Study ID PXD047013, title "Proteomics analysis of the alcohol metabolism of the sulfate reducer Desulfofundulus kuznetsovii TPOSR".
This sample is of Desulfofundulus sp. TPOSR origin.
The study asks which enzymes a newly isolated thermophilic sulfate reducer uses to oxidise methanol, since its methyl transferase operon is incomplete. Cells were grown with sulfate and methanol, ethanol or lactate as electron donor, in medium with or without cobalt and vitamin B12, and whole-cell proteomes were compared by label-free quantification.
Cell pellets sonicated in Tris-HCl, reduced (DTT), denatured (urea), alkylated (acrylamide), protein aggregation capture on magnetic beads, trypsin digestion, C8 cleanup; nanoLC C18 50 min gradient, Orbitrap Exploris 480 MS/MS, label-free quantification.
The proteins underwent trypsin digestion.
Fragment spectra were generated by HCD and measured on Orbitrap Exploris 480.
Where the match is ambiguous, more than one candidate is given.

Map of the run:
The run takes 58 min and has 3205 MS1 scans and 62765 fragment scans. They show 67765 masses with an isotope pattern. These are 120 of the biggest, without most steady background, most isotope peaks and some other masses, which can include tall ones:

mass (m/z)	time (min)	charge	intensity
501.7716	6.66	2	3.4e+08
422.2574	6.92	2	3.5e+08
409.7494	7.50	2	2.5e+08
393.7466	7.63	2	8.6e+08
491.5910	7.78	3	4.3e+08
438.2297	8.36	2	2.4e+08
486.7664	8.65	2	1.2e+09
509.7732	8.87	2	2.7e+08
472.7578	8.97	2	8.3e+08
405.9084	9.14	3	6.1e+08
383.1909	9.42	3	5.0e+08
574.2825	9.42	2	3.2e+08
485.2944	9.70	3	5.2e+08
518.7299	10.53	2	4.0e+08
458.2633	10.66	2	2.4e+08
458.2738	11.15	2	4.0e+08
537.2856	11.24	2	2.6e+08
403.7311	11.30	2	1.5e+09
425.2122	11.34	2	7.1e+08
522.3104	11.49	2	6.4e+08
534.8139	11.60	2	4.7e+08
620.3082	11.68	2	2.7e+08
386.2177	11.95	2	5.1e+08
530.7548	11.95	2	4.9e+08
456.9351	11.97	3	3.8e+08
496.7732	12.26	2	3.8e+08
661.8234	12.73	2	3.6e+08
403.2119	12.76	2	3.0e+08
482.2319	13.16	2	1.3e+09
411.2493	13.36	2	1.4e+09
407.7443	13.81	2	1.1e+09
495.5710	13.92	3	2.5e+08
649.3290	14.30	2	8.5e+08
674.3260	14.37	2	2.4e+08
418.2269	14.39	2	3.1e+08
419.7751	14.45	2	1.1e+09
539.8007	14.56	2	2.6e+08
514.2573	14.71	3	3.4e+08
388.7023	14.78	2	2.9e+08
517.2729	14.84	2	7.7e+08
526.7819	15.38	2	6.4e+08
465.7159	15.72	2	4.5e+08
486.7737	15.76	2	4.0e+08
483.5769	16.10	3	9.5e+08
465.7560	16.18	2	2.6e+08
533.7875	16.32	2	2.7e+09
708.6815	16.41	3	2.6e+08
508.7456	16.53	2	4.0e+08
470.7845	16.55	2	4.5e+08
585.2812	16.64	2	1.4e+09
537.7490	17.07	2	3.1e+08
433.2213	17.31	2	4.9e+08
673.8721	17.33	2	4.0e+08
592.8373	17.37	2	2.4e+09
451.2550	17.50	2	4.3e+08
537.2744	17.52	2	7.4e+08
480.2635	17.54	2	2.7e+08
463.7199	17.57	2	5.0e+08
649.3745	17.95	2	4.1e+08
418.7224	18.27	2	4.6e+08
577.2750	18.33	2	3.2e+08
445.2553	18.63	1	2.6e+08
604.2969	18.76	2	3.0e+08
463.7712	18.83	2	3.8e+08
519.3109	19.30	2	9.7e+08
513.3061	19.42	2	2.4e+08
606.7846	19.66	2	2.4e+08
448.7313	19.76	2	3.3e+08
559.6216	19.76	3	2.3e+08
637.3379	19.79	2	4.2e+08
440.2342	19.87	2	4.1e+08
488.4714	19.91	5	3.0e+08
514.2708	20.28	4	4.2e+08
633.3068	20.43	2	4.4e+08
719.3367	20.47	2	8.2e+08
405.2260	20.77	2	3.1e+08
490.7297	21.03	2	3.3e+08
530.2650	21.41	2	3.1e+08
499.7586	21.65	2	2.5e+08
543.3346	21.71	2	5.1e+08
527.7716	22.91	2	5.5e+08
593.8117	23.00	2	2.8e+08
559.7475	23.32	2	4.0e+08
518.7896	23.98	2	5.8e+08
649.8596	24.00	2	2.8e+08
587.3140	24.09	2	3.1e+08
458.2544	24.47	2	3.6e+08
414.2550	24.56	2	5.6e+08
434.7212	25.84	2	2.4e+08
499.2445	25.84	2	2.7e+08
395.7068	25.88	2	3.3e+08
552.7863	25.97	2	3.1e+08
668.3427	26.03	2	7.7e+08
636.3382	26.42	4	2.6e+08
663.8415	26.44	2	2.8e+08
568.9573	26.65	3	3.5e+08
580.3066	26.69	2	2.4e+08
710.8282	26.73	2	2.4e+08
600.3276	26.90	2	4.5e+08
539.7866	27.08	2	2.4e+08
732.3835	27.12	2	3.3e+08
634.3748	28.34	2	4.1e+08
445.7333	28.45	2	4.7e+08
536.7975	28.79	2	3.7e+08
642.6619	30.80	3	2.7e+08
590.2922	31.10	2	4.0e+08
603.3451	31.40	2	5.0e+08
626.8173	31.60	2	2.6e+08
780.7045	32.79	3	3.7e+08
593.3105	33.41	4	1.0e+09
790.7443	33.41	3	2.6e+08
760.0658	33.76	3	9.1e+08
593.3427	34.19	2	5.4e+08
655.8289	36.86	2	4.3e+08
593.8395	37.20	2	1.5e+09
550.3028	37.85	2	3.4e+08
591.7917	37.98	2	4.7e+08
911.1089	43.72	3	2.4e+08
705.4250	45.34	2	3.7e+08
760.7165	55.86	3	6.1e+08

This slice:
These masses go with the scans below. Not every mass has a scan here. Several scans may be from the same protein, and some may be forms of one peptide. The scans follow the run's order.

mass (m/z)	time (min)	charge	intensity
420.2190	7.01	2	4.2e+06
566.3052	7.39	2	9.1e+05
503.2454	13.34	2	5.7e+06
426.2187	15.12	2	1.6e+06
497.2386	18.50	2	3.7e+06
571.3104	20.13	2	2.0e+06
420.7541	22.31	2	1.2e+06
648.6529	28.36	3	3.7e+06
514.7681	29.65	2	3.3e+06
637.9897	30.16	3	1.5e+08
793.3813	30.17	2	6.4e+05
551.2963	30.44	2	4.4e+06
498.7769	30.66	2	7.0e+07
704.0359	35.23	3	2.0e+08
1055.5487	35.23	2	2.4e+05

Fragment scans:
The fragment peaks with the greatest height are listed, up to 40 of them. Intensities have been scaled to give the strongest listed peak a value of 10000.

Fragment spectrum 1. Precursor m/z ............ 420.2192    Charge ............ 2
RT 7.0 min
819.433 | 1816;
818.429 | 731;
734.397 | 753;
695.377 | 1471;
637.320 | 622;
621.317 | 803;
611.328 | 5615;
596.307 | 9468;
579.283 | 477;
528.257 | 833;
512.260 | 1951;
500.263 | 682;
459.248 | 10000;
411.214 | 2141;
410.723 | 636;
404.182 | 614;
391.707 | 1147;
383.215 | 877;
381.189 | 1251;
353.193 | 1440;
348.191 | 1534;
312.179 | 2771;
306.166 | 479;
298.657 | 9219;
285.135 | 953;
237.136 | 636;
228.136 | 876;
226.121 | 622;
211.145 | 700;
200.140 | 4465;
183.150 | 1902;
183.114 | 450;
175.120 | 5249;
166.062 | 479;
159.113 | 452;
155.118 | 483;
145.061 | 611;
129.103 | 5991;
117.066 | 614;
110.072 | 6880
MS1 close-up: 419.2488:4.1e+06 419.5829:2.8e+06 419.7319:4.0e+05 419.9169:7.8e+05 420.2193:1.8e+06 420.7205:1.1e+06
Marked peaks: y1 +R (175.120) | y2 +H (312.179) | y3 +F (459.248) | y4 +H (596.307) | y4^2+ (298.657) | y5 +V (695.377) | y5^2+ (348.191) | y6^2+ +S (391.707) | b2 +GS (145.061) | b4 +VH (381.189) | b5 +F (528.257) | y4-17 (579.283) | b3-18 (226.121) | a2 (117.066) | a4 (353.193) | a5 (500.263) | p-18^2+ (411.214) | internal VH (237.136) | internal HF (285.135) | immonium H (110.072)
Top hit: GSVHFHR (0.99)
From: Phosphoribosylformylglycinamidine synthase subunit PurL (purL, A0A1M6J4M5, Desulfofundulus thermosubterraneus)

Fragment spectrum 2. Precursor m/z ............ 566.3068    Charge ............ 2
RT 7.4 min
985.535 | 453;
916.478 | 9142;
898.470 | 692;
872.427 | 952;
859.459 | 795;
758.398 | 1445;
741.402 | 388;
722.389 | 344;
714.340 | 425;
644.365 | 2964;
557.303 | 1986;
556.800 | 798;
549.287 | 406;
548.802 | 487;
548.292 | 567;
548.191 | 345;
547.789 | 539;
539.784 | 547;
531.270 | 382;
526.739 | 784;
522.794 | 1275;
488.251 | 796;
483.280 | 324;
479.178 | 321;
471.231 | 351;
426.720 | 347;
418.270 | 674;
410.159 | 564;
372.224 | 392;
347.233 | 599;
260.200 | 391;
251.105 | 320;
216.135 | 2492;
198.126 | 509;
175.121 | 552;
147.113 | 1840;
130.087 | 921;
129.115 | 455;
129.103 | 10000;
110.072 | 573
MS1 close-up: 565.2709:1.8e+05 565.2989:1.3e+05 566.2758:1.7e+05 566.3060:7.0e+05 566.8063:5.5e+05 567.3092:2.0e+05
Marked peaks: y1 +K (147.113) | y2 +I (260.200) | y3 +S (347.233) | y4 +A (418.270) | y6 +PE (644.365) | y7 +N (758.398) | y8 +T (859.459) | y9 +G (916.478) | y10^2+ +K (522.794) | b2 +SK (216.135) | b5 +GTN (488.251) | b7 +PE (714.340) | b9 +AS (872.427) | y1-18 (129.103) | y1-17 (130.087) | y9-18 (898.470) | b2-18 (198.126) | b5-17 (471.231) | p-18^2+ (557.303)
Top hit: SKGTNPEASIK (0.99)
From: UDP-N-acetylmuramoylalanine--D-glutamate ligase (murD, A0A1M6CCH0, Desulfofundulus thermosubterraneus)

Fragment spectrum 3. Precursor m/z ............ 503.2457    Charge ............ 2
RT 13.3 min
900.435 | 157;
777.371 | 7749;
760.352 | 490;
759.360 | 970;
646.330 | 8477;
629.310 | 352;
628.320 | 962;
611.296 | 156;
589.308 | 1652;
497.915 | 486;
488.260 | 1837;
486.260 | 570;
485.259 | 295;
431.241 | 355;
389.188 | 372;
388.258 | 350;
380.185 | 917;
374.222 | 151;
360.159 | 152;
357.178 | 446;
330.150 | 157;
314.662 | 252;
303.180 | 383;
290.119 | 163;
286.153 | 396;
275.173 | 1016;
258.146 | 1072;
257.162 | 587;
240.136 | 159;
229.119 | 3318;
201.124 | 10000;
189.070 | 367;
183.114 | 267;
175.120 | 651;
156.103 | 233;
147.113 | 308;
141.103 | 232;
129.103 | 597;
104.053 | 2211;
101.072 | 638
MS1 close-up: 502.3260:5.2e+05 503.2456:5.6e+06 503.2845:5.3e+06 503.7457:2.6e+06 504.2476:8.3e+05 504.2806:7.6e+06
Marked peaks: y1 +R (175.120) | y3 +GA (303.180) | y4 +Q (431.241) | y5 +G (488.260) | y6 +T (589.308) | y7 +G (646.330) | y8 +M (777.371) | y8^2+ (389.188) | b2 +DI (229.119) | b3 +M (360.159) | y3-17 (286.153) | y7-18 (628.320) | y7-18^2+ (314.662) | y8-18 (759.360) | y8-17 (760.352) | y8-18^2+ (380.185) | a2 (201.124) | internal MG (189.070) | internal MGT (290.119) | immonium Q (101.072) | immonium M (104.053)
Top hit: DIMGTGQGAR (0.99)
From: Phosphoribosylformylglycinamidine synthase subunit PurL (purL, A0A1M6J4M5, Desulfofundulus thermosubterraneus)

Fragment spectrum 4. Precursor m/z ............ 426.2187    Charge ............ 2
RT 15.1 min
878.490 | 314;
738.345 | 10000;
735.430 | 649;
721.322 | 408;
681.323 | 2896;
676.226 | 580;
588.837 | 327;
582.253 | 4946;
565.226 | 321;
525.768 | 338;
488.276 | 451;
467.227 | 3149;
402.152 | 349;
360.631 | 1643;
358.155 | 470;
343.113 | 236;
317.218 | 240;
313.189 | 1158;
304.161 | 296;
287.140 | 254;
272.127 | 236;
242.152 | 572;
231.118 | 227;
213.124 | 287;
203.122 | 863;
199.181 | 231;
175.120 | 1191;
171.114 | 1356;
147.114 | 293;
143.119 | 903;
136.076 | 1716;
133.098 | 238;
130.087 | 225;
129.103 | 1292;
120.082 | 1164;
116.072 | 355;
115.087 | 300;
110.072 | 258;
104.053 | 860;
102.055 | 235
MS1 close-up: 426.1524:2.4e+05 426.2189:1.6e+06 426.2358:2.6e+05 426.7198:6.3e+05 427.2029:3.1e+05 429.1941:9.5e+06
Marked peaks: y1 +R (175.120) | y2 +E (304.161) | y3 +Y (467.227) | y4 +D (582.253) | y5 +V (681.323) | y6 +G (738.345) | b2 +LG (171.114) | y2-17 (287.140) | y4-17 (565.226) | y6-17 (721.322) | a2 (143.119) | internal GVD (272.127) | immonium E (102.055) | immonium Y (136.076)
Top hit: LGVDYER (0.99)
From: Formyl-CoA transferase (SAMN02745219_00005, A0A1M6A4X7, Desulfofundulus thermosubterraneus)

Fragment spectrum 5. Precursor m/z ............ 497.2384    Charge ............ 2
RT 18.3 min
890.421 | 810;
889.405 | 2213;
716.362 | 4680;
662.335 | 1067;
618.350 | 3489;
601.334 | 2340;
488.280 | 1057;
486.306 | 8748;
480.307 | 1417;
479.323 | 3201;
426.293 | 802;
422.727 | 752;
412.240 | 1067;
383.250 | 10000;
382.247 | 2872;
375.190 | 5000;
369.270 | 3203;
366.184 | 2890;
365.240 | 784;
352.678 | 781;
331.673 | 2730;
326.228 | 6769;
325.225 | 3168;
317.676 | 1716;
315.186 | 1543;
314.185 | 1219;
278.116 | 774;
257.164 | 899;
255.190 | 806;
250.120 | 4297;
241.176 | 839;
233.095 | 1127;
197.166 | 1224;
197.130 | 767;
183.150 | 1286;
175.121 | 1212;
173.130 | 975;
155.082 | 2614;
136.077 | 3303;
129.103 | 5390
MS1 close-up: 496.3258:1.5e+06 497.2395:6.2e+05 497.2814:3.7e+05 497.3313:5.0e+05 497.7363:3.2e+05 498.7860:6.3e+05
Marked peaks: y1 +R (175.121) | y4 +PLT (486.306) | y5 +D (601.334) | y6 +D (716.362) | b2 +NY (278.116) | a2 (250.120) | immonium Y (136.077)
Top hit: NYDDPLTR (0.95)
From: UDP-N-acetylmuramoylalanine--D-glutamate ligase (murD, A0A1M6CCH0, Desulfofundulus thermosubterraneus)

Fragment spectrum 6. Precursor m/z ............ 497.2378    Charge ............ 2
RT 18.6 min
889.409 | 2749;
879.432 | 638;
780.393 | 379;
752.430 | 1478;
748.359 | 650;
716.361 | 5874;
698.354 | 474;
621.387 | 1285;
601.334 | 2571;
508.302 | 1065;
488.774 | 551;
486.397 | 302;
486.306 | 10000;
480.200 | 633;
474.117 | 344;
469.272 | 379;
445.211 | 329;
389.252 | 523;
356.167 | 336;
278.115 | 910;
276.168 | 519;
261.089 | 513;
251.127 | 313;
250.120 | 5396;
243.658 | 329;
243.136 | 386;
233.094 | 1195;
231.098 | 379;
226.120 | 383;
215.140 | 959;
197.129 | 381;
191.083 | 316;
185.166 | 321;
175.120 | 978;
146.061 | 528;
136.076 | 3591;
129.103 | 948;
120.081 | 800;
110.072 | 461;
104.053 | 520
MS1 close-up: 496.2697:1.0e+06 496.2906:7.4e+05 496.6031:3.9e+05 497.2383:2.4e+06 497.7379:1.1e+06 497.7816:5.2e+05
The same precursor as scan 5 and at about the same time. Recurring here: scan 5's b2, y1, y4, y5 and y6.
Marked peaks: y1 +R (175.120) | y2 +T (276.168) | y3 +L (389.252) | y4 +P (486.306) | y4^2+ (243.658) | y5 +D (601.334) | y6 +D (716.361) | y7 +Y (879.432) | b2 +NY (278.115) | y6-18 (698.354) | b2-17 (261.089) | a2 (250.120) | internal LT-18 (197.129) | internal LT (215.140) | immonium Y (136.076)
Top hit: NYDDPLTR (0.95)
From: UDP-N-acetylmuramoylalanine--D-glutamate ligase (murD, A0A1M6CCH0, Desulfofundulus thermosubterraneus)

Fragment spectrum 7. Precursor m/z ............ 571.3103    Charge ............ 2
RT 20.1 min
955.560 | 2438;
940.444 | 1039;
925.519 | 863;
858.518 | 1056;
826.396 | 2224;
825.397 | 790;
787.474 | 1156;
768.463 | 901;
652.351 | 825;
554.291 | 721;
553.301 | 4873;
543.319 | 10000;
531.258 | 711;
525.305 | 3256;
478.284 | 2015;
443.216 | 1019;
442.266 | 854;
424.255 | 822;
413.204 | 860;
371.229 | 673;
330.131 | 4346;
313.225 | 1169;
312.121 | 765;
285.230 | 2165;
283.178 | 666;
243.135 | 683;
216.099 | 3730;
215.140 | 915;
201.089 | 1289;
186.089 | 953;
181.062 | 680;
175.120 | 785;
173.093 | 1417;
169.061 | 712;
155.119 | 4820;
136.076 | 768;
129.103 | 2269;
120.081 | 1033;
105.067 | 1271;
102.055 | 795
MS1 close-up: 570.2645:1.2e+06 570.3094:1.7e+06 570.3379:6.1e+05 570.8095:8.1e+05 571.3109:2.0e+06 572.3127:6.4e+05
Marked peaks: no assignments
Top hit: unassigned

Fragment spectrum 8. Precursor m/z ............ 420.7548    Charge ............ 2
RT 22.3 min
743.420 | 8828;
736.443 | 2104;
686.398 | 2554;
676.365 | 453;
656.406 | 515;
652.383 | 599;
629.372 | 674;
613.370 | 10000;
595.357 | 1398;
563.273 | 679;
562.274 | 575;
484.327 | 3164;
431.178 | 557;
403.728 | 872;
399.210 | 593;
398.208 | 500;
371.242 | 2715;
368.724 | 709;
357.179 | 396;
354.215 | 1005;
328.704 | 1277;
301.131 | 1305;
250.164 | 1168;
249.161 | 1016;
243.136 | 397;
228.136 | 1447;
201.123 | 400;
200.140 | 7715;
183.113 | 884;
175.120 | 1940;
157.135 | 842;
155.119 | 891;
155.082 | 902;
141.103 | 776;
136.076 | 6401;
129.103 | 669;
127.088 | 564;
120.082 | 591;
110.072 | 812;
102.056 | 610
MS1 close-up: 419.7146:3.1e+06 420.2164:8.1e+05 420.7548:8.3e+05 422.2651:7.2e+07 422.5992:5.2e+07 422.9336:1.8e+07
Marked peaks: y1 +R (175.120) | y3 +PV (371.242) | y4 +L (484.327) | y5 +E (613.370) | b2 +NI (228.136) | b3 +E (357.179) | y3-17 (354.215) | y5-18 (595.357) | a2 (200.140) | internal IE (243.136) | immonium E (102.056)
Top hit: NIELPVR (0.70)
From: CRISPR system precrRNA processing endoribonuclease RAMP protein Cas6 (GFC01_00020, A0A6N7IL33, Desulfofundulus thermobenzoicus), if the peptide is right

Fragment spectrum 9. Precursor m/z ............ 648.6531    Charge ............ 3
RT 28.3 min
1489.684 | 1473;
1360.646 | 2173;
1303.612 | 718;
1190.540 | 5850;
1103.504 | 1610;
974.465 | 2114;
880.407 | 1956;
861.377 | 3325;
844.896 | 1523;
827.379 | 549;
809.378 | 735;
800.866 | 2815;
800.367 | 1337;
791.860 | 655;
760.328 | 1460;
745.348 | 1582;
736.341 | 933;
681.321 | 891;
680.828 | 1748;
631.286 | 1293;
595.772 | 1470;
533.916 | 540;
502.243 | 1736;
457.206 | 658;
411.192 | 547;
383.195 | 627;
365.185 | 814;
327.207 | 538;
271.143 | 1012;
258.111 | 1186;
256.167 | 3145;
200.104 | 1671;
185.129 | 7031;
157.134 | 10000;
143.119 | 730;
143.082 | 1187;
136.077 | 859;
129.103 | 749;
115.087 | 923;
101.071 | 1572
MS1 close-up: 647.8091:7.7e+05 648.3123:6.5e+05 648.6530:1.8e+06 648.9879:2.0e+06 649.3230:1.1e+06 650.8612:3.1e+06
Marked peaks: y2 +W[Dioxidation]K (365.185) | y3 +H (502.243) | y4 +E (631.286) | y5 +E (760.328) | y6 +T (861.377) | y7 +L (974.465) | y8 +E (1103.504) | y9 +S (1190.540) | y9^2+ (595.772) | y10 +I (1303.612) | y11 +G (1360.646) | y11^2+ (680.828) | y12 +E (1489.684) | y12^2+ (745.348) | y13^2+ +Q (809.378) | y14^2+ +A (844.896) | y15^2+ +A (880.407) | b2 +AL (185.129) | b3 +A (256.167) | b4 +A (327.207) | y1-18 (129.103) | y12-18^2+ (736.341) | y13-18^2+ (800.367) | y13-17^2+ (800.866) | a2 (157.134) | internal AA-28 (115.087) | internal AA (143.082) | internal AQ (200.104) | internal QE (258.111) | internal AAQ (271.143) | immonium Q (101.071)
Top hit: ALAAQEGISELTEEHW[Dioxidation]K (0.90)
From: tRNA 2-thiouridine synthesizing protein E (SAMN02745219_00880, A0A1M6DA88, Desulfofundulus thermosubterraneus)

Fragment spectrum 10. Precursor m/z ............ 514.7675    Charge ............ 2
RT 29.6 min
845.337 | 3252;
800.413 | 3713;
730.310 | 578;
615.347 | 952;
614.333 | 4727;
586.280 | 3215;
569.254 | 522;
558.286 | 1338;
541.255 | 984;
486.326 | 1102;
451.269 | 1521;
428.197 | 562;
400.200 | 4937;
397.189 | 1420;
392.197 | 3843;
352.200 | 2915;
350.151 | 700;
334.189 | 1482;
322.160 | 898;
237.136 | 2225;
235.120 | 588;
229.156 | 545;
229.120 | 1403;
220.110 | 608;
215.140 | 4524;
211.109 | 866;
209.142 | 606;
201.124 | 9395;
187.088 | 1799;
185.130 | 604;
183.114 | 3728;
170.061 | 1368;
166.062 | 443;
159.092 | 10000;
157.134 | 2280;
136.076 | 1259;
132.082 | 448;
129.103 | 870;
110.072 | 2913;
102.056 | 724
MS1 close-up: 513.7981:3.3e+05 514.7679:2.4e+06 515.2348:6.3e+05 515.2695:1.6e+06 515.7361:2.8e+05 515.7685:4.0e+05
Marked peaks: y2 +PV (215.140) | y3 +H (352.200) | y4 +V (451.269) | y5 +Y (614.333) | y6 +W (800.413) | b2 +EV (229.120) | y3-18 (334.189) | b2-18 (211.109) | b3-18 (397.189) | a1 (102.056) | a2 (201.124) | internal VH-28 (209.142) | internal HP (235.120) | internal VH (237.136) | internal WY-28 (322.160) | internal WY (350.151) | internal YVH (400.200) | internal WYVH (586.280) | immonium H (110.072) | immonium Y (136.076) | immonium W (159.092)
Top hit: EVWYVHPV (0.99)
From: Endonuclease, Uma2 family (Restriction endonuclease fold) (SAMN02745219_03427, A0A1M6MG36, Desulfofundulus thermosubterraneus)

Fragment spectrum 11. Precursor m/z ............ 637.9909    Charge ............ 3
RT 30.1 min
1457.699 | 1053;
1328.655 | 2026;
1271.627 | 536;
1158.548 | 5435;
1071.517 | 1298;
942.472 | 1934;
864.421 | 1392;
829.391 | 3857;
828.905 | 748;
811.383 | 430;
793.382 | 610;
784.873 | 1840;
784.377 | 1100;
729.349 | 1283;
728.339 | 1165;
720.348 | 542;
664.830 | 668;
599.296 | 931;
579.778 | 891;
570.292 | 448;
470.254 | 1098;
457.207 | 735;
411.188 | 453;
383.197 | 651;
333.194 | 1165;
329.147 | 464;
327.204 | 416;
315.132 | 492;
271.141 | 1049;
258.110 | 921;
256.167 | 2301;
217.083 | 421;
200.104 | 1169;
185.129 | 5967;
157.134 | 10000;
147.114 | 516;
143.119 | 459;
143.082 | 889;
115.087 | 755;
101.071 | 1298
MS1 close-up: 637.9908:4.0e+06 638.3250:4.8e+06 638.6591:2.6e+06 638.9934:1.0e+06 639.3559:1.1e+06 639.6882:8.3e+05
Compared with scan 9, the neutral mass is about 31.99 Da lighter. Recurring here: that scan's b2, b3 and b4. Moved by the same mass: that scan's y2 to 333.194, y3 to 470.254, y4 to 599.296, y5 to 728.339, y6 to 829.391.
Marked peaks: y1 +K (147.114) | y2 +W (333.194) | y3 +H (470.254) | y4 +E (599.296) | y5 +E (728.339) | y6 +T (829.391) | y7 +L (942.472) | y8 +E (1071.517) | y9 +S (1158.548) | y9^2+ (579.778) | y10 +I (1271.627) | y11 +G (1328.655) | y11^2+ (664.830) | y12 +E (1457.699) | y12^2+ (729.349) | y13^2+ +Q (793.382) | y14^2+ +A (828.905) | y15^2+ +A (864.421) | b2 +AL (185.129) | b3 +A (256.167) | b4 +A (327.204) | y6-18 (811.383) | y12-18^2+ (720.348) | y13-18^2+ (784.377) | y13-17^2+ (784.873) | a2 (157.134) | internal AA-28 (115.087) | internal AA (143.082) | internal AQ (200.104) | internal SE (217.083) | internal QE (258.110) | internal AAQ (271.141) | internal QEG (315.132) | internal AQE (329.147) | immonium Q (101.071)
Top hit: ALAAQEGISELTEEHWK (0.99)
From: tRNA 2-thiouridine synthesizing protein E (SAMN02745219_00880, A0A1M6DA88, Desulfofundulus thermosubterraneus)

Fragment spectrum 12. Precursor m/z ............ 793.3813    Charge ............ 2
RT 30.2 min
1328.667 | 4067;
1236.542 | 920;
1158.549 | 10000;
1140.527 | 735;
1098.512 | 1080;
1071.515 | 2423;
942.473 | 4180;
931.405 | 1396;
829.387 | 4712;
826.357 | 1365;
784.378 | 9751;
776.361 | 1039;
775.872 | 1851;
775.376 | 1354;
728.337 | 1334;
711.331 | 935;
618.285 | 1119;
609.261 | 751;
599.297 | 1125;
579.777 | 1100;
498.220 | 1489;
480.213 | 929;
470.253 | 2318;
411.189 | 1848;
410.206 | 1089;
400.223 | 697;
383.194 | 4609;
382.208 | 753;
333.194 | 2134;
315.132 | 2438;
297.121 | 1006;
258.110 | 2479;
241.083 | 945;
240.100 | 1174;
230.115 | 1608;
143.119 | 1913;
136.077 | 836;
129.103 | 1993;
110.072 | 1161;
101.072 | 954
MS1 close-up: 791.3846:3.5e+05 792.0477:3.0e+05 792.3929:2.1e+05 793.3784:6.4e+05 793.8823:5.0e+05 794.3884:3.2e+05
Compared with scan 11, the neutral mass is about 326.20 Da lighter. The peaks in common include that scan's y3, y4, y5, y6, y7, y8, y9 and y9^2+.
Marked peaks: y2 +WK (333.194) | y3 +H (470.253) | y4 +E (599.297) | y5 +E (728.337) | y6 +T (829.387) | y7 +L (942.473) | y8 +E (1071.515) | y9 +S (1158.549) | y9^2+ (579.777) | b2 +QE (258.110) | b3 +G (315.132) | y1-18 (129.103) | b2-18 (240.100) | b2-17 (241.083) | b3-18 (297.121) | b4-18 (410.206) | b4-17 (411.189) | b5-17 (498.220) | b11-17 (1236.542) | b11-18^2+ (618.285) | a1 (101.072) | a2 (230.115) | p-18^2+ (784.378) | immonium H (110.072)
Top hit: QEGISELTEEHWK (0.99)
From: tRNA 2-thiouridine synthesizing protein E (SAMN02745219_00880, A0A1M6DA88, Desulfofundulus thermosubterraneus)

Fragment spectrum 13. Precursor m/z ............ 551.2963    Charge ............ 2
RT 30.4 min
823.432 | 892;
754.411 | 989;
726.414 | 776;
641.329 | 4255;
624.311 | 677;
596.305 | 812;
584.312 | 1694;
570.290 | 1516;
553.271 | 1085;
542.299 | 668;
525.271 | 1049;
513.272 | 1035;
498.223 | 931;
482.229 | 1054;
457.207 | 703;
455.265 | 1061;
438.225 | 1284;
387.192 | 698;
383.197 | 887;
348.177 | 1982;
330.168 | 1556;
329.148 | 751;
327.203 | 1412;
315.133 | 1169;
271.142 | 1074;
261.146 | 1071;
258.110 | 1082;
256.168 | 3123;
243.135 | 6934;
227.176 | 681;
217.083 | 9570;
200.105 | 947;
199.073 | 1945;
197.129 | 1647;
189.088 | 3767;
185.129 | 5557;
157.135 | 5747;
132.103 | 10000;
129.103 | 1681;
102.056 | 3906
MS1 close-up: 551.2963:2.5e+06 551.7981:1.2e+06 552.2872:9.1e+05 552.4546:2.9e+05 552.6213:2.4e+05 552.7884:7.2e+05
Against scan 11, this peptide measures about 810.37 Da lighter. Recurring here: scan 11's b2, b3 and b4. Shifted by that mass: scan 11's y7 to 132.103 (y1 here), y8 to 261.146 (y2 here), y9 to 348.177 (y3 here).
Marked peaks: y1 +L (132.103) | y2 +E (261.146) | y3 +S (348.177) | b2 +AL (185.129) | b3 +A (256.168) | b4 +A (327.203) | b5 +Q (455.265) | b6 +E (584.312) | b7 +G (641.329) | b8 +I (754.411) | y2-18 (243.135) | y3-18 (330.168) | b7-17 (624.311) | b9-18 (823.432) | a2 (157.135) | a8 (726.414) | p-18^2+ (542.299) | internal SE-28 (189.088) | internal SE-18 (199.073) | internal AQ (200.105) | internal SE (217.083) | internal QE (258.110) | internal AAQ (271.142) | internal QEG (315.133) | internal AQE (329.148) | internal EGIS (387.192) | immonium E (102.056)
Top hit: ALAAQEGISEL (0.99)
From: tRNA 2-thiouridine synthesizing protein E (SAMN02745219_00880, A0A1M6DA88, Desulfofundulus thermosubterraneus)

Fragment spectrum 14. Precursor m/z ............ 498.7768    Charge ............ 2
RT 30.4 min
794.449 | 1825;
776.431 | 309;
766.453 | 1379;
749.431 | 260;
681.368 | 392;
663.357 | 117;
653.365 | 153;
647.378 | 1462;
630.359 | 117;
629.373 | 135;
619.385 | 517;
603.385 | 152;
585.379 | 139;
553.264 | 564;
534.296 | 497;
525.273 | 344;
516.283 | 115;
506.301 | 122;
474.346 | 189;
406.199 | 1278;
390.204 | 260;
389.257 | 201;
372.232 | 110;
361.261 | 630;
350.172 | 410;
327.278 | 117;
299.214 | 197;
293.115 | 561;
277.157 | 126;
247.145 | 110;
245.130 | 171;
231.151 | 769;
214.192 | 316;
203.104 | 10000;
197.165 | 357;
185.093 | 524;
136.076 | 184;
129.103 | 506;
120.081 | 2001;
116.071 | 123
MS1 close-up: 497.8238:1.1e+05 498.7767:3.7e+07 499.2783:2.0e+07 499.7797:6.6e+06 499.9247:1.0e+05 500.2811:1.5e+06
Marked peaks: y2 +PS (203.104) | y3 +F (350.172) | b4 (534.296) | b5 +L (647.378) | b6 +F (794.449) | y2-18 (185.093) | b4-18 (516.283) | b5-18 (629.373) | b5-17 (630.359) | b6-18 (776.431) | a2 (214.192) | a4 (506.301) | a5 (619.385) | a6 (766.453) | internal FP (245.130) | internal IY (277.157) | internal YE (293.115) | internal ELF (390.204) | internal IYE (406.199) | immonium F (120.081) | immonium Y (136.076)
Top hit: KIYELFPS (0.60)
From: tRNA 2-thiouridine synthesizing protein E (SAMN02745219_00880, A0A1M6DA88, Desulfofundulus thermosubterraneus), if the peptide is right

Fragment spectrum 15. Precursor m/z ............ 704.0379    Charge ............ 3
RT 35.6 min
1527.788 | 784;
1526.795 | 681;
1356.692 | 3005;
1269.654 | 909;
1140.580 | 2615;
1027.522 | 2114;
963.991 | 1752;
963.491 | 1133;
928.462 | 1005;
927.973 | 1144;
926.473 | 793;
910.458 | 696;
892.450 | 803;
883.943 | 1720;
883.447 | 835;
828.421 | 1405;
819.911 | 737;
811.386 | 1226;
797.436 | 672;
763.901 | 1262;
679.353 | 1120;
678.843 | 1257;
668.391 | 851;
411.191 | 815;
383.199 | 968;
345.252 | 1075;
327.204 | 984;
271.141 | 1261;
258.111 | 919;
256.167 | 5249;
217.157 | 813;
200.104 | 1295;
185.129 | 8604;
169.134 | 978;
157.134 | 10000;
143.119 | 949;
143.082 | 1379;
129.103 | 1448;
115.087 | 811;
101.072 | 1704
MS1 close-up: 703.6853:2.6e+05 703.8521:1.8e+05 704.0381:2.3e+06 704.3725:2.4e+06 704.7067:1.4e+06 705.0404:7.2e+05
Against scan 11, this peptide measures about 198.14 Da heavier. The peaks in common include that scan's b2, b3 and b4. Shifted by that mass: that scan's y1 to 345.252 (y3 here), y3 to 668.391 (y5 here), y4 to 797.436 (y6 here), y5 to 926.473 (y7 here), y6 to 1027.522 (y8 here).
Marked peaks: y2 +VV (217.157) | y3 +K (345.252) | y5 +HW (668.391) | y6 +E (797.436) | y7 +E (926.473) | y8 +T (1027.522) | y10 +EL (1269.654) | y11 +S (1356.692) | y11^2+ (678.843) | y13 +GI (1526.795) | y13^2+ (763.901) | y14^2+ +E (828.421) | y15^2+ +Q (892.450) | y16^2+ +A (927.973) | y17^2+ +A (963.491) | b2 +AL (185.129) | b3 +A (256.167) | b4 +A (327.204) | y14-17^2+ (819.911) | y15-18^2+ (883.447) | y15-17^2+ (883.943) | a2 (157.134) | internal AA-28 (115.087) | internal AA (143.082) | internal AQ (200.104) | internal QE (258.111) | internal AAQ (271.141) | immonium Q (101.072) | y17^2+ M+1 (963.991) | y13 M+1 (1527.788)
Top hit: ALAAQEGISELTEEHWKVV (0.99)
From: tRNA 2-thiouridine synthesizing protein E (SAMN02745219_00880, A0A1M6DA88, Desulfofundulus thermosubterraneus)

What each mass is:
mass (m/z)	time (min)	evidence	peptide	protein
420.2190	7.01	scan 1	GSVHFHR	purL
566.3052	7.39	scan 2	SKGTNPEASIK	murD
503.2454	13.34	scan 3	DIMGTGQGAR	purL
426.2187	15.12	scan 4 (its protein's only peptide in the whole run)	LGVDYER	Formyl-CoA transferase (A0A1M6A4X7) (rests on one peptide)
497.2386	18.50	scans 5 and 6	NYDDPLTR	murD
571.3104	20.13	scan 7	unknown	-
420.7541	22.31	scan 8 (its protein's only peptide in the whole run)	NIELPVR (uncertain)	CRISPR system precrRNA processing endoribonuclease RAMP protein Cas6 (A0A6N7IL33), if the peptide is right (rests on one peptide)
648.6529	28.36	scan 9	ALAAQEGISELTEEHW[Dioxidation]K	tRNA 2-thiouridine synthesizing protein E (A0A1M6DA88)
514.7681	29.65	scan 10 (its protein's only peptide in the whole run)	EVWYVHPV	Endonuclease, Uma2 family (Restriction endonuclease fold) (A0A1M6MG36) (rests on one peptide)
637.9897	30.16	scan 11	ALAAQEGISELTEEHWK	tRNA 2-thiouridine synthesizing protein E (A0A1M6DA88)
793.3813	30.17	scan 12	QEGISELTEEHWK	tRNA 2-thiouridine synthesizing protein E (A0A1M6DA88)
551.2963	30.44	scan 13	ALAAQEGISEL	tRNA 2-thiouridine synthesizing protein E (A0A1M6DA88)
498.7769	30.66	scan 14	KIYELFPS (uncertain)	tRNA 2-thiouridine synthesizing protein E (A0A1M6DA88), if the peptide is right
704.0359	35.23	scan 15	ALAAQEGISELTEEHWKVV	tRNA 2-thiouridine synthesizing protein E (A0A1M6DA88)
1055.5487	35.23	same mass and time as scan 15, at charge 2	ALAAQEGISELTEEHWKVV	tRNA 2-thiouridine synthesizing protein E (A0A1M6DA88)

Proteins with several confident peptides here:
- Scans 1 and 3: 2 peptides of Phosphoribosylformylglycinamidine synthase subunit PurL (purL, A0A1M6J4M5, Desulfofundulus thermosubterraneus). These scans cover residues 307-316 and 368-374 of its 957 residues.
- Scans 2, 5 and 6: 2 peptides of UDP-N-acetylmuramoylalanine--D-glutamate ligase (murD, A0A1M6CCH0, Desulfofundulus thermosubterraneus). These scans cover residues 219-226 and 330-340 of its 459 residues.
- Scans 9, 11, 12, 13 and 15: 4 peptides of tRNA 2-thiouridine synthesizing protein E (SAMN02745219_00880, A0A1M6DA88, Desulfofundulus thermosubterraneus). These scans cover residues 32-50 of its 105 residues. Scan 14 may belong here too.